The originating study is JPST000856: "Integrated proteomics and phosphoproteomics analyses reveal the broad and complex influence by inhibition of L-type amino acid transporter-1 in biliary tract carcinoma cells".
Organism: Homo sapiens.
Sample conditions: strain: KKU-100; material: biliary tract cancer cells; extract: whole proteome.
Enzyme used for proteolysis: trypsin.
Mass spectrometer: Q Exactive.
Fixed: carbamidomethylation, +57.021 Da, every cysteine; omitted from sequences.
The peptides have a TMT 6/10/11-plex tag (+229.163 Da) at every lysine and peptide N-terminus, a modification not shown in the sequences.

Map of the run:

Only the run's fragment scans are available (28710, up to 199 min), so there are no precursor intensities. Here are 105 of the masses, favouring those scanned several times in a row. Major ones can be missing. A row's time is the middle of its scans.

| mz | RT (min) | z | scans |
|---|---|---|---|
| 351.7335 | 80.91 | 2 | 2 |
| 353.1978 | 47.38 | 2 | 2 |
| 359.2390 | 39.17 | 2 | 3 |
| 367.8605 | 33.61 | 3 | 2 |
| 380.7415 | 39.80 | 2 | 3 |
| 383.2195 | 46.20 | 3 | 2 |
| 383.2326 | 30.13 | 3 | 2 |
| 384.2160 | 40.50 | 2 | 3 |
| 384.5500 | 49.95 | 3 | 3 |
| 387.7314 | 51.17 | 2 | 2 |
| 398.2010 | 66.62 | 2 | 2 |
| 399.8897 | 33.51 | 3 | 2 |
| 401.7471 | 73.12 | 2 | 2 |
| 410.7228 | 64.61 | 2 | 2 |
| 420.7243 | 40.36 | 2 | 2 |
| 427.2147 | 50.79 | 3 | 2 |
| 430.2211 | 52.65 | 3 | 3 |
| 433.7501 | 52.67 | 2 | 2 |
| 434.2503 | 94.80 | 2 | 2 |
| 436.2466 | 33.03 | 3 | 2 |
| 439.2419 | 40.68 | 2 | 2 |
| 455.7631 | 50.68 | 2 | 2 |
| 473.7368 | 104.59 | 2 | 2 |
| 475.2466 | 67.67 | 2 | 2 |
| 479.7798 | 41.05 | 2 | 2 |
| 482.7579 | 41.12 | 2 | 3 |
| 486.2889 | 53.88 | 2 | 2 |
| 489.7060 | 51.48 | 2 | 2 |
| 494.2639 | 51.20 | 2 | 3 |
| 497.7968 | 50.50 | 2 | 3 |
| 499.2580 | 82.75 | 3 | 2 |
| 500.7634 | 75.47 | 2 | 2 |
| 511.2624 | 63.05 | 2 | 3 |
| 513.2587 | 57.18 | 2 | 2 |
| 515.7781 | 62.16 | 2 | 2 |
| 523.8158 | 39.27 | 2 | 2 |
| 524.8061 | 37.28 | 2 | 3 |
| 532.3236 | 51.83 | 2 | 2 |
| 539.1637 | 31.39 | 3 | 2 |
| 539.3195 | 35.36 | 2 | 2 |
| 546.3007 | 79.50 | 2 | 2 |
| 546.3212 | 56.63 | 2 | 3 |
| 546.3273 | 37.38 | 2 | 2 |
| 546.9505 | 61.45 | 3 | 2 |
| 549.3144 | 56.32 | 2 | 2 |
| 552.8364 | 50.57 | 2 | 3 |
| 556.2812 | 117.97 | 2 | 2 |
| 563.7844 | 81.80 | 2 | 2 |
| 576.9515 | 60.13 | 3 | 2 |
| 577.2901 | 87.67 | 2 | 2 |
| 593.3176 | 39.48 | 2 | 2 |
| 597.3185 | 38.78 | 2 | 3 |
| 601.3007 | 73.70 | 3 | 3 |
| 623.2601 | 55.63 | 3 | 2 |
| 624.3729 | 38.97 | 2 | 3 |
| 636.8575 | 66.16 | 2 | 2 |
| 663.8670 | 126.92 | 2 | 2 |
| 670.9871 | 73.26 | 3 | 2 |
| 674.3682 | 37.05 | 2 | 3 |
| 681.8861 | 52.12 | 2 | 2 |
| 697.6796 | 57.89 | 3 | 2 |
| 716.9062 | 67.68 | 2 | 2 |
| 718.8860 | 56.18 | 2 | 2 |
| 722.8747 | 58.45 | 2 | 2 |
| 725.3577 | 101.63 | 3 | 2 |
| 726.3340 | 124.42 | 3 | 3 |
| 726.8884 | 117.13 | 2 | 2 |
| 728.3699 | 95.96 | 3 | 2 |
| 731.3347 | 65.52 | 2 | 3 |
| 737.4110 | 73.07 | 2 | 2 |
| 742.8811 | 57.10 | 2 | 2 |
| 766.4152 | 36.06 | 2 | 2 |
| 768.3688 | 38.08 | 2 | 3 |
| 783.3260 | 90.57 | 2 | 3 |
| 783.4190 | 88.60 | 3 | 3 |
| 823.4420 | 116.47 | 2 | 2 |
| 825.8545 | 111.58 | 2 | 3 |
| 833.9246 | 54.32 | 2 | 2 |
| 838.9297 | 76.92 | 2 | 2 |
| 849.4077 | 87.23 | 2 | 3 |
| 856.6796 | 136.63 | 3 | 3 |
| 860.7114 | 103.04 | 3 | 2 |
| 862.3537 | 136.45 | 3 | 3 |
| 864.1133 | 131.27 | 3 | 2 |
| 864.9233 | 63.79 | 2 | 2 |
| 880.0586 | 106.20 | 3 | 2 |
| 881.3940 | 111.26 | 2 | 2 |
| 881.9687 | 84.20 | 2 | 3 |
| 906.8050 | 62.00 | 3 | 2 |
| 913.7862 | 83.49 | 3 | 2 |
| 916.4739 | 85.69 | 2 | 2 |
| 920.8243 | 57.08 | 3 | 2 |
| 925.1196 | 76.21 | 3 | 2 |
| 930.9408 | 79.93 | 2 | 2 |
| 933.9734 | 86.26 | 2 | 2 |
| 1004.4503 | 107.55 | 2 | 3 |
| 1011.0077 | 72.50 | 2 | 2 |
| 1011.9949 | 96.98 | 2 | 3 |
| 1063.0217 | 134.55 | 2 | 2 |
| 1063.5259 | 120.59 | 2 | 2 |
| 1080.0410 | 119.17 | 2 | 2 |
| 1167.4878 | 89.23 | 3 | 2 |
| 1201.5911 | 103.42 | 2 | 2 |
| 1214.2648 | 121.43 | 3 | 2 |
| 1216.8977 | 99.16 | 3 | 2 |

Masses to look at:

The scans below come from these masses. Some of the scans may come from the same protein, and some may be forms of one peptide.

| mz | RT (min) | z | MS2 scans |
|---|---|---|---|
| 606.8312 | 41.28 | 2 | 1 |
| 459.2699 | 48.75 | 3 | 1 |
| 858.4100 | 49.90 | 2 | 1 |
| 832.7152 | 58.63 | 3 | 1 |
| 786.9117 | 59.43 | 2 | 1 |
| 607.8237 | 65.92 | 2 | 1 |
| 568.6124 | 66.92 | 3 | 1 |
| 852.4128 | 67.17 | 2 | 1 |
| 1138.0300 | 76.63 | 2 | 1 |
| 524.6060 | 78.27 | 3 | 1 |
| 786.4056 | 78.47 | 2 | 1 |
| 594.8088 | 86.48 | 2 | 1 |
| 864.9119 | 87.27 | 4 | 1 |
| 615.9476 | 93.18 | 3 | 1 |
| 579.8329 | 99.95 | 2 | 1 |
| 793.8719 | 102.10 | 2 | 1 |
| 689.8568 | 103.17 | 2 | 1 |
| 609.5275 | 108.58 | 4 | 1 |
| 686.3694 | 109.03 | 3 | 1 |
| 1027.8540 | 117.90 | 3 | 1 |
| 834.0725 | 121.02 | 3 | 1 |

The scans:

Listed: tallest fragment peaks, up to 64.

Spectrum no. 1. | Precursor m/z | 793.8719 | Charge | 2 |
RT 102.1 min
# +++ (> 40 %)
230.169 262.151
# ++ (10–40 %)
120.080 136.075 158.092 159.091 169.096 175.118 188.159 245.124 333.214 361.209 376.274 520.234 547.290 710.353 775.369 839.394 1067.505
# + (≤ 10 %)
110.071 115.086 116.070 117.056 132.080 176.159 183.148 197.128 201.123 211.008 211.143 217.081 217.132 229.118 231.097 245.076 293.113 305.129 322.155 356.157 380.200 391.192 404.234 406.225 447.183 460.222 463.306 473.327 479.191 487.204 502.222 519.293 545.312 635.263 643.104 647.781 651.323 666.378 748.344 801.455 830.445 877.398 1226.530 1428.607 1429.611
Peptide: MWYELDEESR - confident
Protein: DNA-directed RNA polymerase I subunit RPA1 (POLR1A, O95602)
Labelled peaks:
cleaved tag	230.169
y2	262.151
b1	361.209
y1	175.118
y4	520.234
y1-NH3	158.092
imm Y	136.075
b4	839.394
b2	547.290
b6	1067.505
a1	333.214
imm W	159.091
b3	710.353
y2-NH3	245.124
internal DE	245.076
internal LD	229.118
y6	748.344
y9	1226.530
y4-H2O	502.222
internal WYE	479.191
y3	391.192
internal LD-CO	201.123
internal ES	217.081
internal YE	293.113
a2	519.293
y5	635.263
internal ELDE	487.204

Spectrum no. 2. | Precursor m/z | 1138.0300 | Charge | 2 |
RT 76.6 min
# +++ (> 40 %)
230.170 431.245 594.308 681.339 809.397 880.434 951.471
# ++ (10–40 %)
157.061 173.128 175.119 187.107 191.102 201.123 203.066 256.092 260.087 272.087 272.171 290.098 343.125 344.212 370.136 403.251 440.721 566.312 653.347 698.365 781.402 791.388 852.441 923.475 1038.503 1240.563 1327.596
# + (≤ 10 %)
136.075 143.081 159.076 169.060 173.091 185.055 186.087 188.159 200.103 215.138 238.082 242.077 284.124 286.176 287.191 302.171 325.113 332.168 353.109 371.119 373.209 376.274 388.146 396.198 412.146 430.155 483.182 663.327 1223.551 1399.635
Peptide: GGSYSQAASSN[Deamidated]SAQGSDVSLTA - confident
Protein: Putative HLA class I histocompatibility antigen, alpha chain H (HLA-H, P01893)
Labelled peaks:
b6	809.397
b7	880.434
b8	951.471
b4	594.308
b3	431.245
cleaved tag	230.170
b5	681.339
a4	566.312
y2	191.102
a6	781.402
b11	1240.563
b9	1038.503
internal SL-CO	173.128
b6-H2O	791.388
a5	653.347
internal SSN[Deamidated]-H2O	272.087
b12	1327.596
b2	344.212
a7	852.441
internal VS	187.107
internal SN[Deamidated]	203.066
internal SL	201.123
internal SSN[Deamidated]	290.098
internal GSD	260.087
a8	923.475
a3	403.251
internal AS	159.076
b5-H2O	663.327
internal QGSD	388.146
internal QG	186.087
internal LT	215.138
internal GSD-H2O	242.077
internal SLT	302.171
imm Y	136.075
internal QA	200.103
b1	287.191
y4-H2O	373.209
internal AA	143.081
internal SN[Deamidated]-H2O	185.055
y2-H2O	173.091
y3-H2O	286.176

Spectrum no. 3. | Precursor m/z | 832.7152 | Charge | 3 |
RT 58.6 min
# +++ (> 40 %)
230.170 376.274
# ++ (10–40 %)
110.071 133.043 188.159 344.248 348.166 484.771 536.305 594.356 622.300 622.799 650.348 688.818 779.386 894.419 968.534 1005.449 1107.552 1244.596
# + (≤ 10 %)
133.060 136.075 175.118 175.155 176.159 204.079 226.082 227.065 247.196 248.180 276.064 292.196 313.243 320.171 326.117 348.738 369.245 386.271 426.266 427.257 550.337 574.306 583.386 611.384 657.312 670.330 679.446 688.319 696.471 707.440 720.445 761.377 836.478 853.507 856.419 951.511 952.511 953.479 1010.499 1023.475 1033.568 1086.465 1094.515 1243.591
Peptide: RGPALEDCDCAQDENCK - confident
Protein: Growth arrest-specific protein 1 (GAS1, P54826)
Labelled peaks:
cleaved tag	230.170
y1	376.274
b7 2+	484.771
b9 2+ isotope	622.799
y3	650.348
b4-NH3	594.356
b9 2+	622.300
y2	536.305
imm C(cam)	133.043
y4	779.386
y5	894.419
b7	968.534
y6-NH3	1005.449
b5-NH3	707.440
b1	386.271
b6 2+	427.257
b6-NH3	836.478
b4	611.384
b9	1243.591
y4-H2O	761.377
b2-NH3	426.266
a4	583.386
b6	853.507
b7-NH3	951.511

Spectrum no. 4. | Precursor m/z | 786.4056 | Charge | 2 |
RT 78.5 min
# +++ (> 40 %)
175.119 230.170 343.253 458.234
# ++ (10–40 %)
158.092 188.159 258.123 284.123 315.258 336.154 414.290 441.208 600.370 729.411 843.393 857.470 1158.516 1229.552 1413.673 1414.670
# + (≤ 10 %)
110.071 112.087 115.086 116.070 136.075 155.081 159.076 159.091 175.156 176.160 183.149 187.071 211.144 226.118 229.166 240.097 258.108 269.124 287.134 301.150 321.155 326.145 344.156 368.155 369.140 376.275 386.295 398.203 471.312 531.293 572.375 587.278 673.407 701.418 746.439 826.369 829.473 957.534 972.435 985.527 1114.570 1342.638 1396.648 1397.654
Peptide: LAWEQQEPGER - confident
Protein: Ribosome biogenesis protein BOP1 (BOP1, Q14137)
Labelled peaks:
cleaved tag	230.170
y4	458.234
y1	175.119
b1	343.253
b2	414.290
y4-NH3	441.208
b4	729.411
a1	315.258
b3	600.370
y10	1229.552
b5	857.470
internal EPG	284.123
y1-NH3	158.092
y7	843.393
internal AW	258.123
y9	1158.516
b6	985.527
internal EQ-H2O	240.097
a2	386.295
internal PG	155.081
y8	972.435
imm W	159.091
b7	1114.570
a3	572.375
internal EQ	258.108
imm R-NH3	112.087
a6	957.534
a4	701.418
internal GE	187.071
y3-NH3	344.156
y5	587.278
a5	829.473
y7-NH3	826.369
internal GE-CO	159.076
y2-NH3	287.134

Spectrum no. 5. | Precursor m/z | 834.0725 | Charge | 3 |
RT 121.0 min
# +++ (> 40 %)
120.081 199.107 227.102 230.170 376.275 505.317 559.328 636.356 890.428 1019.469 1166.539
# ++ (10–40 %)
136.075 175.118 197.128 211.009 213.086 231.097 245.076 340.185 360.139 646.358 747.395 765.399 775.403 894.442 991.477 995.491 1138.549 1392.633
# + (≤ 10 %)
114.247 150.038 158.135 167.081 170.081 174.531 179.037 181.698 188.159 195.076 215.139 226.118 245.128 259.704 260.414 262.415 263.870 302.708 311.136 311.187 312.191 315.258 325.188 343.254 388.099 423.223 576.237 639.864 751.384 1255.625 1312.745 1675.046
Peptide: LTDSEDEFPEITEEMEK - confident
Protein: Sentrin-specific protease 1 (SENP1, Q9P0U3)
Labelled peaks:
imm F	120.081
b6	890.428
b7	1019.469
cleaved tag	230.170
internal PE	227.102
b3	559.328
y1	376.275
y2	505.317
y3	636.356
internal PE-CO	199.107
b8	1166.539
a8	1138.549
internal ED	245.076
y6	995.491
b5	775.403
y4	765.399
a7	991.477
internal PEI	340.185
y5	894.442
b4	646.358
internal TE	231.097
internal IT-H2O	197.128
internal TEE	360.139
internal TE-H2O	213.086
y4-H2O	747.395
b10	1392.633
a1	315.258
b1	343.254
internal FP	245.128
internal IT	215.139

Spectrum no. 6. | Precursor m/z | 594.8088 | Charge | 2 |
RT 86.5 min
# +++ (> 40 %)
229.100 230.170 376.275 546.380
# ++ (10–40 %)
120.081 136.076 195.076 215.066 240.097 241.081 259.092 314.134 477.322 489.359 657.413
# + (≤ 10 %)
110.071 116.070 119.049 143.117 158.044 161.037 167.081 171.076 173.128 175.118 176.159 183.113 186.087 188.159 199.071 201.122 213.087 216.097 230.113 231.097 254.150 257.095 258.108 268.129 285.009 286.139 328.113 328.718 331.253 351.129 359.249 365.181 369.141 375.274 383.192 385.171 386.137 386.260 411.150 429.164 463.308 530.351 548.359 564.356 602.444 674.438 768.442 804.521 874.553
Peptide: unidentified

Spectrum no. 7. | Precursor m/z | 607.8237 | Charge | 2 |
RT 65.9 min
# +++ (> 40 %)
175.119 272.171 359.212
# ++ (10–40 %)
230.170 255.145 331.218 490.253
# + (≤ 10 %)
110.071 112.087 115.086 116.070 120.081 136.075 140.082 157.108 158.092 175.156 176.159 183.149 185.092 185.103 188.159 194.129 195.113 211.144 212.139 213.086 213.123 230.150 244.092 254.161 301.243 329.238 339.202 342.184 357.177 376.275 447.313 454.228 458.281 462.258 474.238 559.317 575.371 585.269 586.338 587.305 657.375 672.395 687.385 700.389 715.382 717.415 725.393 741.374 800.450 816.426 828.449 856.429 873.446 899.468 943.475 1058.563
Peptide: EMPLQDPR - confident
Protein: Ubiquinol-cytochrome-c reductase complex assembly factor 3 (UQCC3, Q6UW78)
Labelled peaks:
y2	272.171
y1	175.119
b1	359.212
cleaved tag	230.170
b2	490.253
a1	331.218
y2-NH3	255.145
a2	462.258
y1-NH3	158.092
b6	943.475
y2-H2O	254.161
b3	587.305
b4	700.389
internal PLQD	454.228
internal PL-CO	183.149
a4	672.395
imm R-NH3	112.087
y1-H2O	157.108
b5	828.449
internal PLQ	339.202
internal PL	211.144
internal QD	244.092
a5	800.450
internal DP-CO	185.092
internal MPL	342.184
y7	856.429
internal LQD	357.177
internal DP	213.086
y6	725.393
Probable second peptide in the scan: EVQETTVTEGAAK (3+, m/z 607.67): y1 376.275, y2 447.313, b2 458.281, y4 575.371, b3 586.338, b4 715.382, b5 816.426

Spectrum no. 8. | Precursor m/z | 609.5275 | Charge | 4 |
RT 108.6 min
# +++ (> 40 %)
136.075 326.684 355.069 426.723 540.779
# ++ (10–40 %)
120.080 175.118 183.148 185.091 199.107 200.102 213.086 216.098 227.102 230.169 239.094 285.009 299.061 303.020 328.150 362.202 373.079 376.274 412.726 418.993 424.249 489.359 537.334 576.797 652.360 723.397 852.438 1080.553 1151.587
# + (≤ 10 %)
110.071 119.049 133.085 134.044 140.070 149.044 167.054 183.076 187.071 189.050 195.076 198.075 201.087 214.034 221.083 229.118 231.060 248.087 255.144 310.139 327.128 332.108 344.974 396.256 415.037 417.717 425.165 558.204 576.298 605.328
Peptide: GHLDAELDAYMAQTDPETND - probable
Protein: Chromatin target of PRMT1 protein (CHTOP, Q9Y3Y2)
Labelled peaks:
imm Y	136.075
b6 2+	426.723
b8 2+	540.779
b4 2+	326.684
b4	652.360
b2	424.249
internal PE	227.102
b5 2+	362.202
b6	852.438
internal PE-CO	199.107
b3	537.334
b5	723.397
b8	1080.553
internal DP	213.086
b9	1151.587
cleaved tag	230.169
internal AQ	200.102
internal TN	216.098
internal DP-CO	185.091
internal PET	328.150
internal AE	201.087
y3-NH3	332.108
y1	134.044
y2	248.087
imm H	110.071
internal AE-H2O	183.076
b6-H2O 2+	417.717
internal PET-H2O	310.139
b9 2+	576.298
y2-NH3	231.060
a2	396.256
internal DA	187.071
internal LD	229.118
y5-NH3	558.204

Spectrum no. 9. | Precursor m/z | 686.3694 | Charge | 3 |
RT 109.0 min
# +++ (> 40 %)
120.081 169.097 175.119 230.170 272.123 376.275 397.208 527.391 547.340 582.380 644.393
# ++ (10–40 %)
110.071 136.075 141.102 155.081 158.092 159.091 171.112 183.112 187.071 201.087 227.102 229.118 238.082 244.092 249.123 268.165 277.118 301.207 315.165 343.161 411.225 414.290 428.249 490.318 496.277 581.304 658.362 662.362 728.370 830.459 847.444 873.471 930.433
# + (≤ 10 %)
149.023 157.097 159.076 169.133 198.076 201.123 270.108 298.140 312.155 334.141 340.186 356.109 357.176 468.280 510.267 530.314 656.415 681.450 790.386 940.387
Peptide: unidentified

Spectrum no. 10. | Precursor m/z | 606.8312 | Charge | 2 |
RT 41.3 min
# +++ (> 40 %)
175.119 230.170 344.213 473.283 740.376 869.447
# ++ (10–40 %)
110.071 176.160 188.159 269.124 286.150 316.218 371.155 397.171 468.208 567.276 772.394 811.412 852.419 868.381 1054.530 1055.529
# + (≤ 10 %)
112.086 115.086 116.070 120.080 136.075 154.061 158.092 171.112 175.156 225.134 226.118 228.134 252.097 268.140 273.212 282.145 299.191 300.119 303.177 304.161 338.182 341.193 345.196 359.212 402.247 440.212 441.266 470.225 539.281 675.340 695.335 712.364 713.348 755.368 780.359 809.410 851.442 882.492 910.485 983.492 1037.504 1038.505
Peptide: NPPSDAVQR - confident
Protein: Peripheral plasma membrane protein CASK (CASK, O14936)
Labelled peaks:
cleaved tag	230.170
y4	473.283
b1	344.213
y1	175.119
y8	869.447
b5	740.376
a1	316.218
internal PPSD	397.171
y7	772.394
b6	811.412
y2-NH3	286.150
internal PPSDA	468.208
y8-NH3	852.419
internal PPSDAV	567.276
internal PSDA	371.155
y1-NH3	158.092
internal PSD	300.119
y6	675.340
b7	910.485
imm R-NH3	112.086
b2	441.266
y8-H2O	851.442
internal PSDAV	470.225
y2	303.177
a7	882.492
internal AV	171.112
y3	402.247
internal PPS	282.145
y7-NH3	755.368
internal VQ	228.134

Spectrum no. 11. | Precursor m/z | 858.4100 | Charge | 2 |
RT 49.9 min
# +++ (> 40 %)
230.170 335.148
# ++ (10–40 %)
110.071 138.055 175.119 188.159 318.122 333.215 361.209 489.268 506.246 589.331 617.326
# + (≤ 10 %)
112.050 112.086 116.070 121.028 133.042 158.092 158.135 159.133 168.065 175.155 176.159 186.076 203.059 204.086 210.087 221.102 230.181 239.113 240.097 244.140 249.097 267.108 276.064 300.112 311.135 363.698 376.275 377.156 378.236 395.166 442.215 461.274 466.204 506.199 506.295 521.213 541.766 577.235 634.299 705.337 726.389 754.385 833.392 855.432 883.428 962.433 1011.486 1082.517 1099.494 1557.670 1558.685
Peptide: MQQHEQALADCR - confident
Protein: E3 ubiquitin-protein ligase CHIP (STUB1, Q9UNE7)
Labelled peaks:
y2	335.148
cleaved tag	230.170
b3	617.326
b1	361.209
b2	489.268
y1	175.119
imm H	110.071
a1	333.215
y2-NH3	318.122
a3	589.331
b6 2+	506.246
a4	726.389
b4	754.385
b6	1011.486
internal QHE-H2O	377.156
b5	883.428
b7 2+	541.766
internal HE	267.108
y9	1099.494
a2	461.274
y8	962.433
imm R-NH3	112.086
y1-NH3	158.092
internal QHE	395.166
internal HEQA	466.204
a5	855.432
y6	705.337
internal HE-CO	239.113
internal HE-H2O	249.097
imm C(cam)	133.042
y7	833.392
b7	1082.517
y5	634.299
internal DC	276.064
y4	521.213

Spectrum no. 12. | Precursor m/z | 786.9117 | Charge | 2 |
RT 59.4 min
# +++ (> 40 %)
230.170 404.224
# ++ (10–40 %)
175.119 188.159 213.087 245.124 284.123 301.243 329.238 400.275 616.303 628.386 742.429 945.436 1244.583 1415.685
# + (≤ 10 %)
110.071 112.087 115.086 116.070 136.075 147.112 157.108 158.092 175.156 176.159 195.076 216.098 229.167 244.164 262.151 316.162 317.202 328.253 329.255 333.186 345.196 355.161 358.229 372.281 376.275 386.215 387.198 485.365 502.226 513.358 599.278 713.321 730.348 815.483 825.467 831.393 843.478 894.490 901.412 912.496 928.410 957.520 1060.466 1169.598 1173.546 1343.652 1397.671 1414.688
Peptide: VAIDNTNPDAASR - confident
Protein: Bifunctional polynucleotide phosphatase/kinase (PNKP, Q96T60)
Labelled peaks:
cleaved tag	230.170
y4	404.224
b2	400.275
b1	329.238
y1	175.119
a1	301.243
y9	945.436
b4	628.386
y12	1244.583
b5	742.429
y6	616.303
internal PDA	284.123
internal PD	213.087
y2-NH3	245.124
b3	513.358
y1-NH3	158.092
y6-NH3	599.278
b7	957.520
a2	372.281
b6	843.478
y11	1173.546
y10	1060.466
internal PDAA	355.161
y4-H2O	386.215
y3	333.186
y2	262.151
imm R-NH3	112.087
a3	485.365
y9-NH3	928.410
y7-NH3	713.321
y3-NH3	316.162
internal NT	216.098
b6-H2O	825.467
b9	1169.598
a6	815.483
y4-NH3	387.198
y7	730.348
y8	831.393
y1-H2O	157.108
y5-NH3	502.226

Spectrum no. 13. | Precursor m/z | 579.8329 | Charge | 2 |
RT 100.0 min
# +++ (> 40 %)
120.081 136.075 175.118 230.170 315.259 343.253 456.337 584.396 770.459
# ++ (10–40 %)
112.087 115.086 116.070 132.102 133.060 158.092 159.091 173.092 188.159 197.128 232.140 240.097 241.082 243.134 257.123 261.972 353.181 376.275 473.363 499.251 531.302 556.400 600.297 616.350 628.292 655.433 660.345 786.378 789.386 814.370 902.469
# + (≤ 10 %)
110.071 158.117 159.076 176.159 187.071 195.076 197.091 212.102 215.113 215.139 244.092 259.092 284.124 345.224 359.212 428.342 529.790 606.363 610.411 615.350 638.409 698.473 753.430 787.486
Peptide: ILQADQEL - likely
Protein: Apolipoprotein L1 (APOL1, O14791), if the peptide is right
Labelled peaks:
b2	456.337
b3	584.396
b1	343.253
cleaved tag	230.170
b5	770.459
a1	315.259
y2-H2O	243.134
y1	132.102
b4	655.433
a3	556.400
b4-NH3	638.409
b5-NH3	753.430
a2	428.342

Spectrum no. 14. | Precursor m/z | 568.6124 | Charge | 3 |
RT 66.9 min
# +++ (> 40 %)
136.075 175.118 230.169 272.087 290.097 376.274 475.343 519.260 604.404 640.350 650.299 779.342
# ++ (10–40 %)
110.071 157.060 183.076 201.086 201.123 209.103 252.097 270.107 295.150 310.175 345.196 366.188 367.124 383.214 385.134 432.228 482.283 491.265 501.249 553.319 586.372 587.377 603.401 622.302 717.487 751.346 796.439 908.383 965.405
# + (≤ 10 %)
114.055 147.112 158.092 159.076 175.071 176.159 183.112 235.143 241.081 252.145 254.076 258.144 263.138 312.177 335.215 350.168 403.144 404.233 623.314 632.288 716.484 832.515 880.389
Peptide: DSSMEEGVSAVAHR - confident
Protein: V-type proton ATPase 116 kDa subunit a 3 (TCIRG1, Q13488)
Labelled peaks:
b3	519.260
y6	640.350
y1	175.118
cleaved tag	230.169
b4	650.299
b5	779.342
imm H	110.071
b7	965.405
y3	383.214
a4	622.302
a3	491.265
y5	553.319
y4	482.283
b2	432.228
b3-H2O	501.249
a5	751.346
b1	345.196
b6	908.383
y8	796.439
y2-NH3	295.150
y3-NH3	366.188
y1-NH3	158.092
y2	312.177
a2	404.233
internal VSA	258.144
a6	880.389
b4-H2O	632.288

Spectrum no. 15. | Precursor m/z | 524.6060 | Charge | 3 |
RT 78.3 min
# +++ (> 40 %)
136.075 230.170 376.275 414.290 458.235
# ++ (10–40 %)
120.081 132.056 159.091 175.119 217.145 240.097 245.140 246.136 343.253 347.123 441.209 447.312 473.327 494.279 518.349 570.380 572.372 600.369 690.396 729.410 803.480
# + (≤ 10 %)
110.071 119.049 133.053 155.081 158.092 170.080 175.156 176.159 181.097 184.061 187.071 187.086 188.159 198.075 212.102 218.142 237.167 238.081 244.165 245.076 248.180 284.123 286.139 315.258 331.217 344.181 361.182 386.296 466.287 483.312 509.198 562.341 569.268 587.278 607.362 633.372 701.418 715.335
Same neutral mass as scan 4, in a different charge state and at about the same time. Shared peaks include that scan's b1, b2, b3, b4, y1, y4 and y5.
Peptide: LAWEQQEPGER - confident
Protein: Ribosome biogenesis protein BOP1 (BOP1, Q14137)
Labelled peaks:
cleaved tag	230.170
y4	458.235
b2	414.290
b1	343.253
y1	175.119
b3	600.369
imm W	159.091
b4	729.410
y4-NH3	441.209
a3	572.372
a1	315.258
a2	386.296
y1-NH3	158.092
y3	361.182
y6	715.335
a4	701.418
internal EPG	284.123
y5	587.278
y3 2+	181.097
y5-H2O	569.268

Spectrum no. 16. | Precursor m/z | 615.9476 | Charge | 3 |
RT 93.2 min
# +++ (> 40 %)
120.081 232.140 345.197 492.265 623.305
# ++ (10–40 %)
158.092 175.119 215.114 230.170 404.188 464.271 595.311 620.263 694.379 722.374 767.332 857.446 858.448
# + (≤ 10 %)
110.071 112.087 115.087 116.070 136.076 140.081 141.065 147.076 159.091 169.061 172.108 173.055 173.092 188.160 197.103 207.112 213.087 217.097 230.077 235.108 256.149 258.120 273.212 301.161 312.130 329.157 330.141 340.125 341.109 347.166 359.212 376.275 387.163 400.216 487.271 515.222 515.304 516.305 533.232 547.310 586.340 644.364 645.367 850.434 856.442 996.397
Peptide: DFMVQGGDFSEGN[Deamidated]GR - confident
Protein: Peptidyl-prolyl cis-trans isomerase G (PPIG, Q13427)
Labelled peaks:
b3	623.305
y2	232.140
b2	492.265
imm F	120.081
b1	345.197
a2	464.271
a3	595.311
y4	404.188
b4	722.374
cleaved tag	230.170
y6	620.263
y1-NH3	158.092
y1	175.119
y2-NH3	215.114
a4	694.379
y7	767.332
y5	533.232
internal FS	235.108
y3	347.166
internal GGD	230.077
y10	996.397
y3-NH3	330.141
y4-NH3	387.163
imm R-NH3	112.087
b5	850.434
y3-H2O	329.157
internal GD	173.055
y5-H2O	515.222
internal FS-H2O	217.097
internal FS-CO	207.112

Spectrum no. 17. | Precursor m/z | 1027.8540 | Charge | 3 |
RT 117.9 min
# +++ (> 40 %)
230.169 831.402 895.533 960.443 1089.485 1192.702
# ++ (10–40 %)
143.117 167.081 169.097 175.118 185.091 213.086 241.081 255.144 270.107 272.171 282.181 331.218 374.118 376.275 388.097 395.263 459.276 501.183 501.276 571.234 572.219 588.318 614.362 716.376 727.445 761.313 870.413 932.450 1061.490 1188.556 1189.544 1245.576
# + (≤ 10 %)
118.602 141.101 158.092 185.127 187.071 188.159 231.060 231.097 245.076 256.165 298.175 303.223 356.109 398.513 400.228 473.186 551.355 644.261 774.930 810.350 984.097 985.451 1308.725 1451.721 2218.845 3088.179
Peptide: TQEQDEEVGLGTEEDPSLPALLTQPR - confident
Protein: DNA-directed RNA polymerase I subunit RPA1 (POLR1A, O95602)
Labelled peaks:
y8	895.533
y11	1192.702
b7	1089.485
b5	831.402
b6	960.443
cleaved tag	230.169
y2	272.171
internal LPA	282.181
b3	588.318
b4	716.376
internal PA	169.097
b9	1245.576
y2-NH3	255.144
internal PS-H2O	167.081
y1	175.118
b8	1188.556
internal PS	185.091
y4	501.276
a7	1061.490
b2	459.276
y5	614.362
a6	932.450
b1	331.218
y6	727.445
internal DEE	374.118
internal DP	213.086
internal LPAL	395.263
internal DEE-H2O	356.109
internal DE	245.076
internal PA-CO	141.101
y1-NH3	158.092
a1	303.223
internal PSL	298.175
internal TE	231.097
y3	400.228
internal DEEV	473.186
internal AL	185.127

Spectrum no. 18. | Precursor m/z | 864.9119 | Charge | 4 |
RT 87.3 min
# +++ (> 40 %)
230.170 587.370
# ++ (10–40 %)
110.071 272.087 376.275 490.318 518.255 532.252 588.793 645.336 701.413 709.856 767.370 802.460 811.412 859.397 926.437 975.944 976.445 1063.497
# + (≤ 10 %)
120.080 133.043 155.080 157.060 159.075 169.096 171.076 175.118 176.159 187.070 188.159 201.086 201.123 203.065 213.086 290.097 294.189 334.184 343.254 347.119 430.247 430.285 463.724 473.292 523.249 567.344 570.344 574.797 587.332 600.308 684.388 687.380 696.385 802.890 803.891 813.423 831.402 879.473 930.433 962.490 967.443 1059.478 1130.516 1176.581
Peptide: LSHEDDHILEDAGSSDISSDAACTNPNK - confident
Protein: PHD finger protein 3 (PHF3, Q92576)
Labelled peaks:
y3	587.370
cleaved tag	230.170
b7 2+	532.252
y1	376.275
b11 2+	767.370
imm H	110.071
b6	926.437
y2	490.318
b16 2+ isotope	976.445
b7	1063.497
y4	701.413
b5	811.412
b8 2+	588.793
b16 2+	975.944
b10 2+	709.856
b9 2+	645.336
y5	802.460
internal SSD-H2O	272.087
b8	1176.581
internal IS	201.123
y3 2+	294.189
b13 2+	831.402
imm C(cam)	133.043
y6	962.490
b6 2+	463.724
y2-NH3	473.292
internal SSD	290.097
internal DA	187.070
b4	696.385
b1	343.254
b2	430.285
y3-NH3	570.344
internal DA-CO	159.075
b3	567.344
b7-H2O 2+	523.249
b12 2+	802.890
internal SD	203.065
y4-NH3	684.388
internal GSSD	347.119

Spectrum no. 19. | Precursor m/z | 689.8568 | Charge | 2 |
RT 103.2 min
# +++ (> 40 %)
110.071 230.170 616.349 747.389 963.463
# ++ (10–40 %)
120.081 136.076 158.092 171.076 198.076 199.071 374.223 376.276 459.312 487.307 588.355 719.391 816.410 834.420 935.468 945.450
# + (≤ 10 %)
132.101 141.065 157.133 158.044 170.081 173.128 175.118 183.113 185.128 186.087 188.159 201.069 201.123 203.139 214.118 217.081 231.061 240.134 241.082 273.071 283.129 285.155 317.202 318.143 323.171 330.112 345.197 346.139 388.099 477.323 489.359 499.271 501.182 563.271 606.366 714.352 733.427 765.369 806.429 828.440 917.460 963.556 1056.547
Peptide: SGIEMSEVNAL - confident
Protein: Peroxisome biogenesis factor 2 (PEX2, P28328)
Labelled peaks:
b4	616.349
b7	963.463
b5	747.389
cleaved tag	230.170
b3	487.307
internal SE-H2O	199.071
b6-H2O	816.410
b6	834.420
a7	935.468
internal NA-CO	158.092
a4	588.355
a3	459.312
b2	374.223
b7-H2O	945.450
a5	719.391
a6	806.429
internal SE	217.081
y1	132.101
internal NA	186.087
internal VN	214.118
b1	317.202
y2	203.139
internal VNA	285.155
y2-H2O	185.128

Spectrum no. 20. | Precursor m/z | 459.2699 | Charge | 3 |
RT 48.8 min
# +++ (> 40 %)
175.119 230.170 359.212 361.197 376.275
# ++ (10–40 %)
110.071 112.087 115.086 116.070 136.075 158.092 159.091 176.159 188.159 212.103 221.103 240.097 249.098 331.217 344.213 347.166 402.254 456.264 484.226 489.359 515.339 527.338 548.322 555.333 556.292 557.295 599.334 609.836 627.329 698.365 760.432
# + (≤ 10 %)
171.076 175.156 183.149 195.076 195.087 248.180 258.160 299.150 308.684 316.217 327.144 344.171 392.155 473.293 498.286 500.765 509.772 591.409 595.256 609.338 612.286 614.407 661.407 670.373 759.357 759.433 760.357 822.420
Peptide: EREALGDK - probable
Protein: Ribosome production factor 1 (RPF1, Q9H9Y2)
Labelled peaks:
cleaved tag	230.170
y1	376.275
b1	359.212
b3-NH3	627.329
y3	548.322
b4-NH3	698.365
a1	331.217
imm R-NH3	112.087
b2-NH3	498.286
y2-H2O	473.293
b7 2+	500.765
y4	661.407
b2 2+	258.160
Probable second peptide in the scan: EPVPLQHGDR (3+, m/z 459.59): y1 175.119, y3 347.166, b2 456.264, y4 484.226, b3 555.333, y5 612.286, y7 822.420

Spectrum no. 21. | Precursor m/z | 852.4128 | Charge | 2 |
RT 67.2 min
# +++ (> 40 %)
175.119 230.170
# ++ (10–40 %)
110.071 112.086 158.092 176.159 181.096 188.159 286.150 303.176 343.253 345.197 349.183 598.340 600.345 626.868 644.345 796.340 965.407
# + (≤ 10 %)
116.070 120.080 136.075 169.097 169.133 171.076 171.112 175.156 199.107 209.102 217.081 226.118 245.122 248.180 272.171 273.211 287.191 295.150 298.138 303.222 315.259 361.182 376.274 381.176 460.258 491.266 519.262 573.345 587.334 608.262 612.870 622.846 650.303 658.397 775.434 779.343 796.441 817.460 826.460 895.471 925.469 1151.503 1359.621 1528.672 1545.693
Same neutral mass as scan 14, at another charge and at about the same time. Recurring here: that scan's b1, b3, b4, b5, b7, y1 and y8.
Peptide: DSSMEEGVSAVAHR - confident
Protein: V-type proton ATPase 116 kDa subunit a 3 (TCIRG1, Q13488)
Labelled peaks:
cleaved tag	230.170
y1	175.119
imm H	110.071
b1	345.197
b7	965.407
imm R-NH3	112.086
y1-NH3	158.092
b5	779.343
y2-NH3	295.150
a3	491.266
b3	519.262
b9	1151.503
y8	796.441
b4	650.303
y13	1359.621

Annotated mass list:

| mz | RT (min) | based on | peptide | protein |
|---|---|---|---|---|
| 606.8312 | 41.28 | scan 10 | NPPSDAVQR | CASK |
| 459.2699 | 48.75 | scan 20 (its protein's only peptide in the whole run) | EREALGDK | RPF1 (rests on one peptide) |
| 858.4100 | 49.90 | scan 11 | MQQHEQALADCR | STUB1 |
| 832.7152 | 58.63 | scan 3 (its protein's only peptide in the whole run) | RGPALEDCDCAQDENCK | GAS1 (rests on one peptide) |
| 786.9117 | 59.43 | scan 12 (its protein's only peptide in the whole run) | VAIDNTNPDAASR | PNKP (rests on one peptide) |
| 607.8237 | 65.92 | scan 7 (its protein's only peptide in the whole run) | EMPLQDPR | UQCC3 (rests on one peptide) |
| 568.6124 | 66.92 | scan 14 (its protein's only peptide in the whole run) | DSSMEEGVSAVAHR | TCIRG1 (rests on one peptide) |
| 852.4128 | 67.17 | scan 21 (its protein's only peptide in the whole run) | DSSMEEGVSAVAHR | TCIRG1 (rests on one peptide) |
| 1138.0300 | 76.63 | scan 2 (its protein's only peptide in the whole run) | GGSYSQAASSN[Deamidated]SAQGSDVSLTA | HLA-H (rests on one peptide) |
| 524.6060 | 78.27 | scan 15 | LAWEQQEPGER | BOP1 |
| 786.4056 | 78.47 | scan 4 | LAWEQQEPGER | BOP1 |
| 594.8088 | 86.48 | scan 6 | unknown | - |
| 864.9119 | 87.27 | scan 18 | LSHEDDHILEDAGSSDISSDAACTNPNK | PHF3 |
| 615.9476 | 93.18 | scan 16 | DFMVQGGDFSEGN[Deamidated]GR | PPIG |
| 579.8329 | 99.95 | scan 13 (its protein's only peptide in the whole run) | ILQADQEL (uncertain) | APOL1, if the peptide is right (rests on one peptide) |
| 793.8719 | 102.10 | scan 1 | MWYELDEESR | POLR1A |
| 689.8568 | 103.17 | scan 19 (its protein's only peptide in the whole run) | SGIEMSEVNAL | PEX2 (rests on one peptide) |
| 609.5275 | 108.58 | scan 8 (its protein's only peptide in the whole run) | GHLDAELDAYMAQTDPETND | CHTOP (rests on one peptide) |
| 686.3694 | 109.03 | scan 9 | unknown | - |
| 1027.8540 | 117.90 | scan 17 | TQEQDEEVGLGTEEDPSLPALLTQPR | POLR1A |
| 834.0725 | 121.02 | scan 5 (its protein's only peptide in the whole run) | LTDSEDEFPEITEEMEK | SENP1 (rests on one peptide) |

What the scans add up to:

- Scans 1 and 17: 2 peptides of DNA-directed RNA polymerase I subunit RPA1 (POLR1A, O95602). These scans cover residues 1123-1132 and 1459-1484 of its 1720 residues.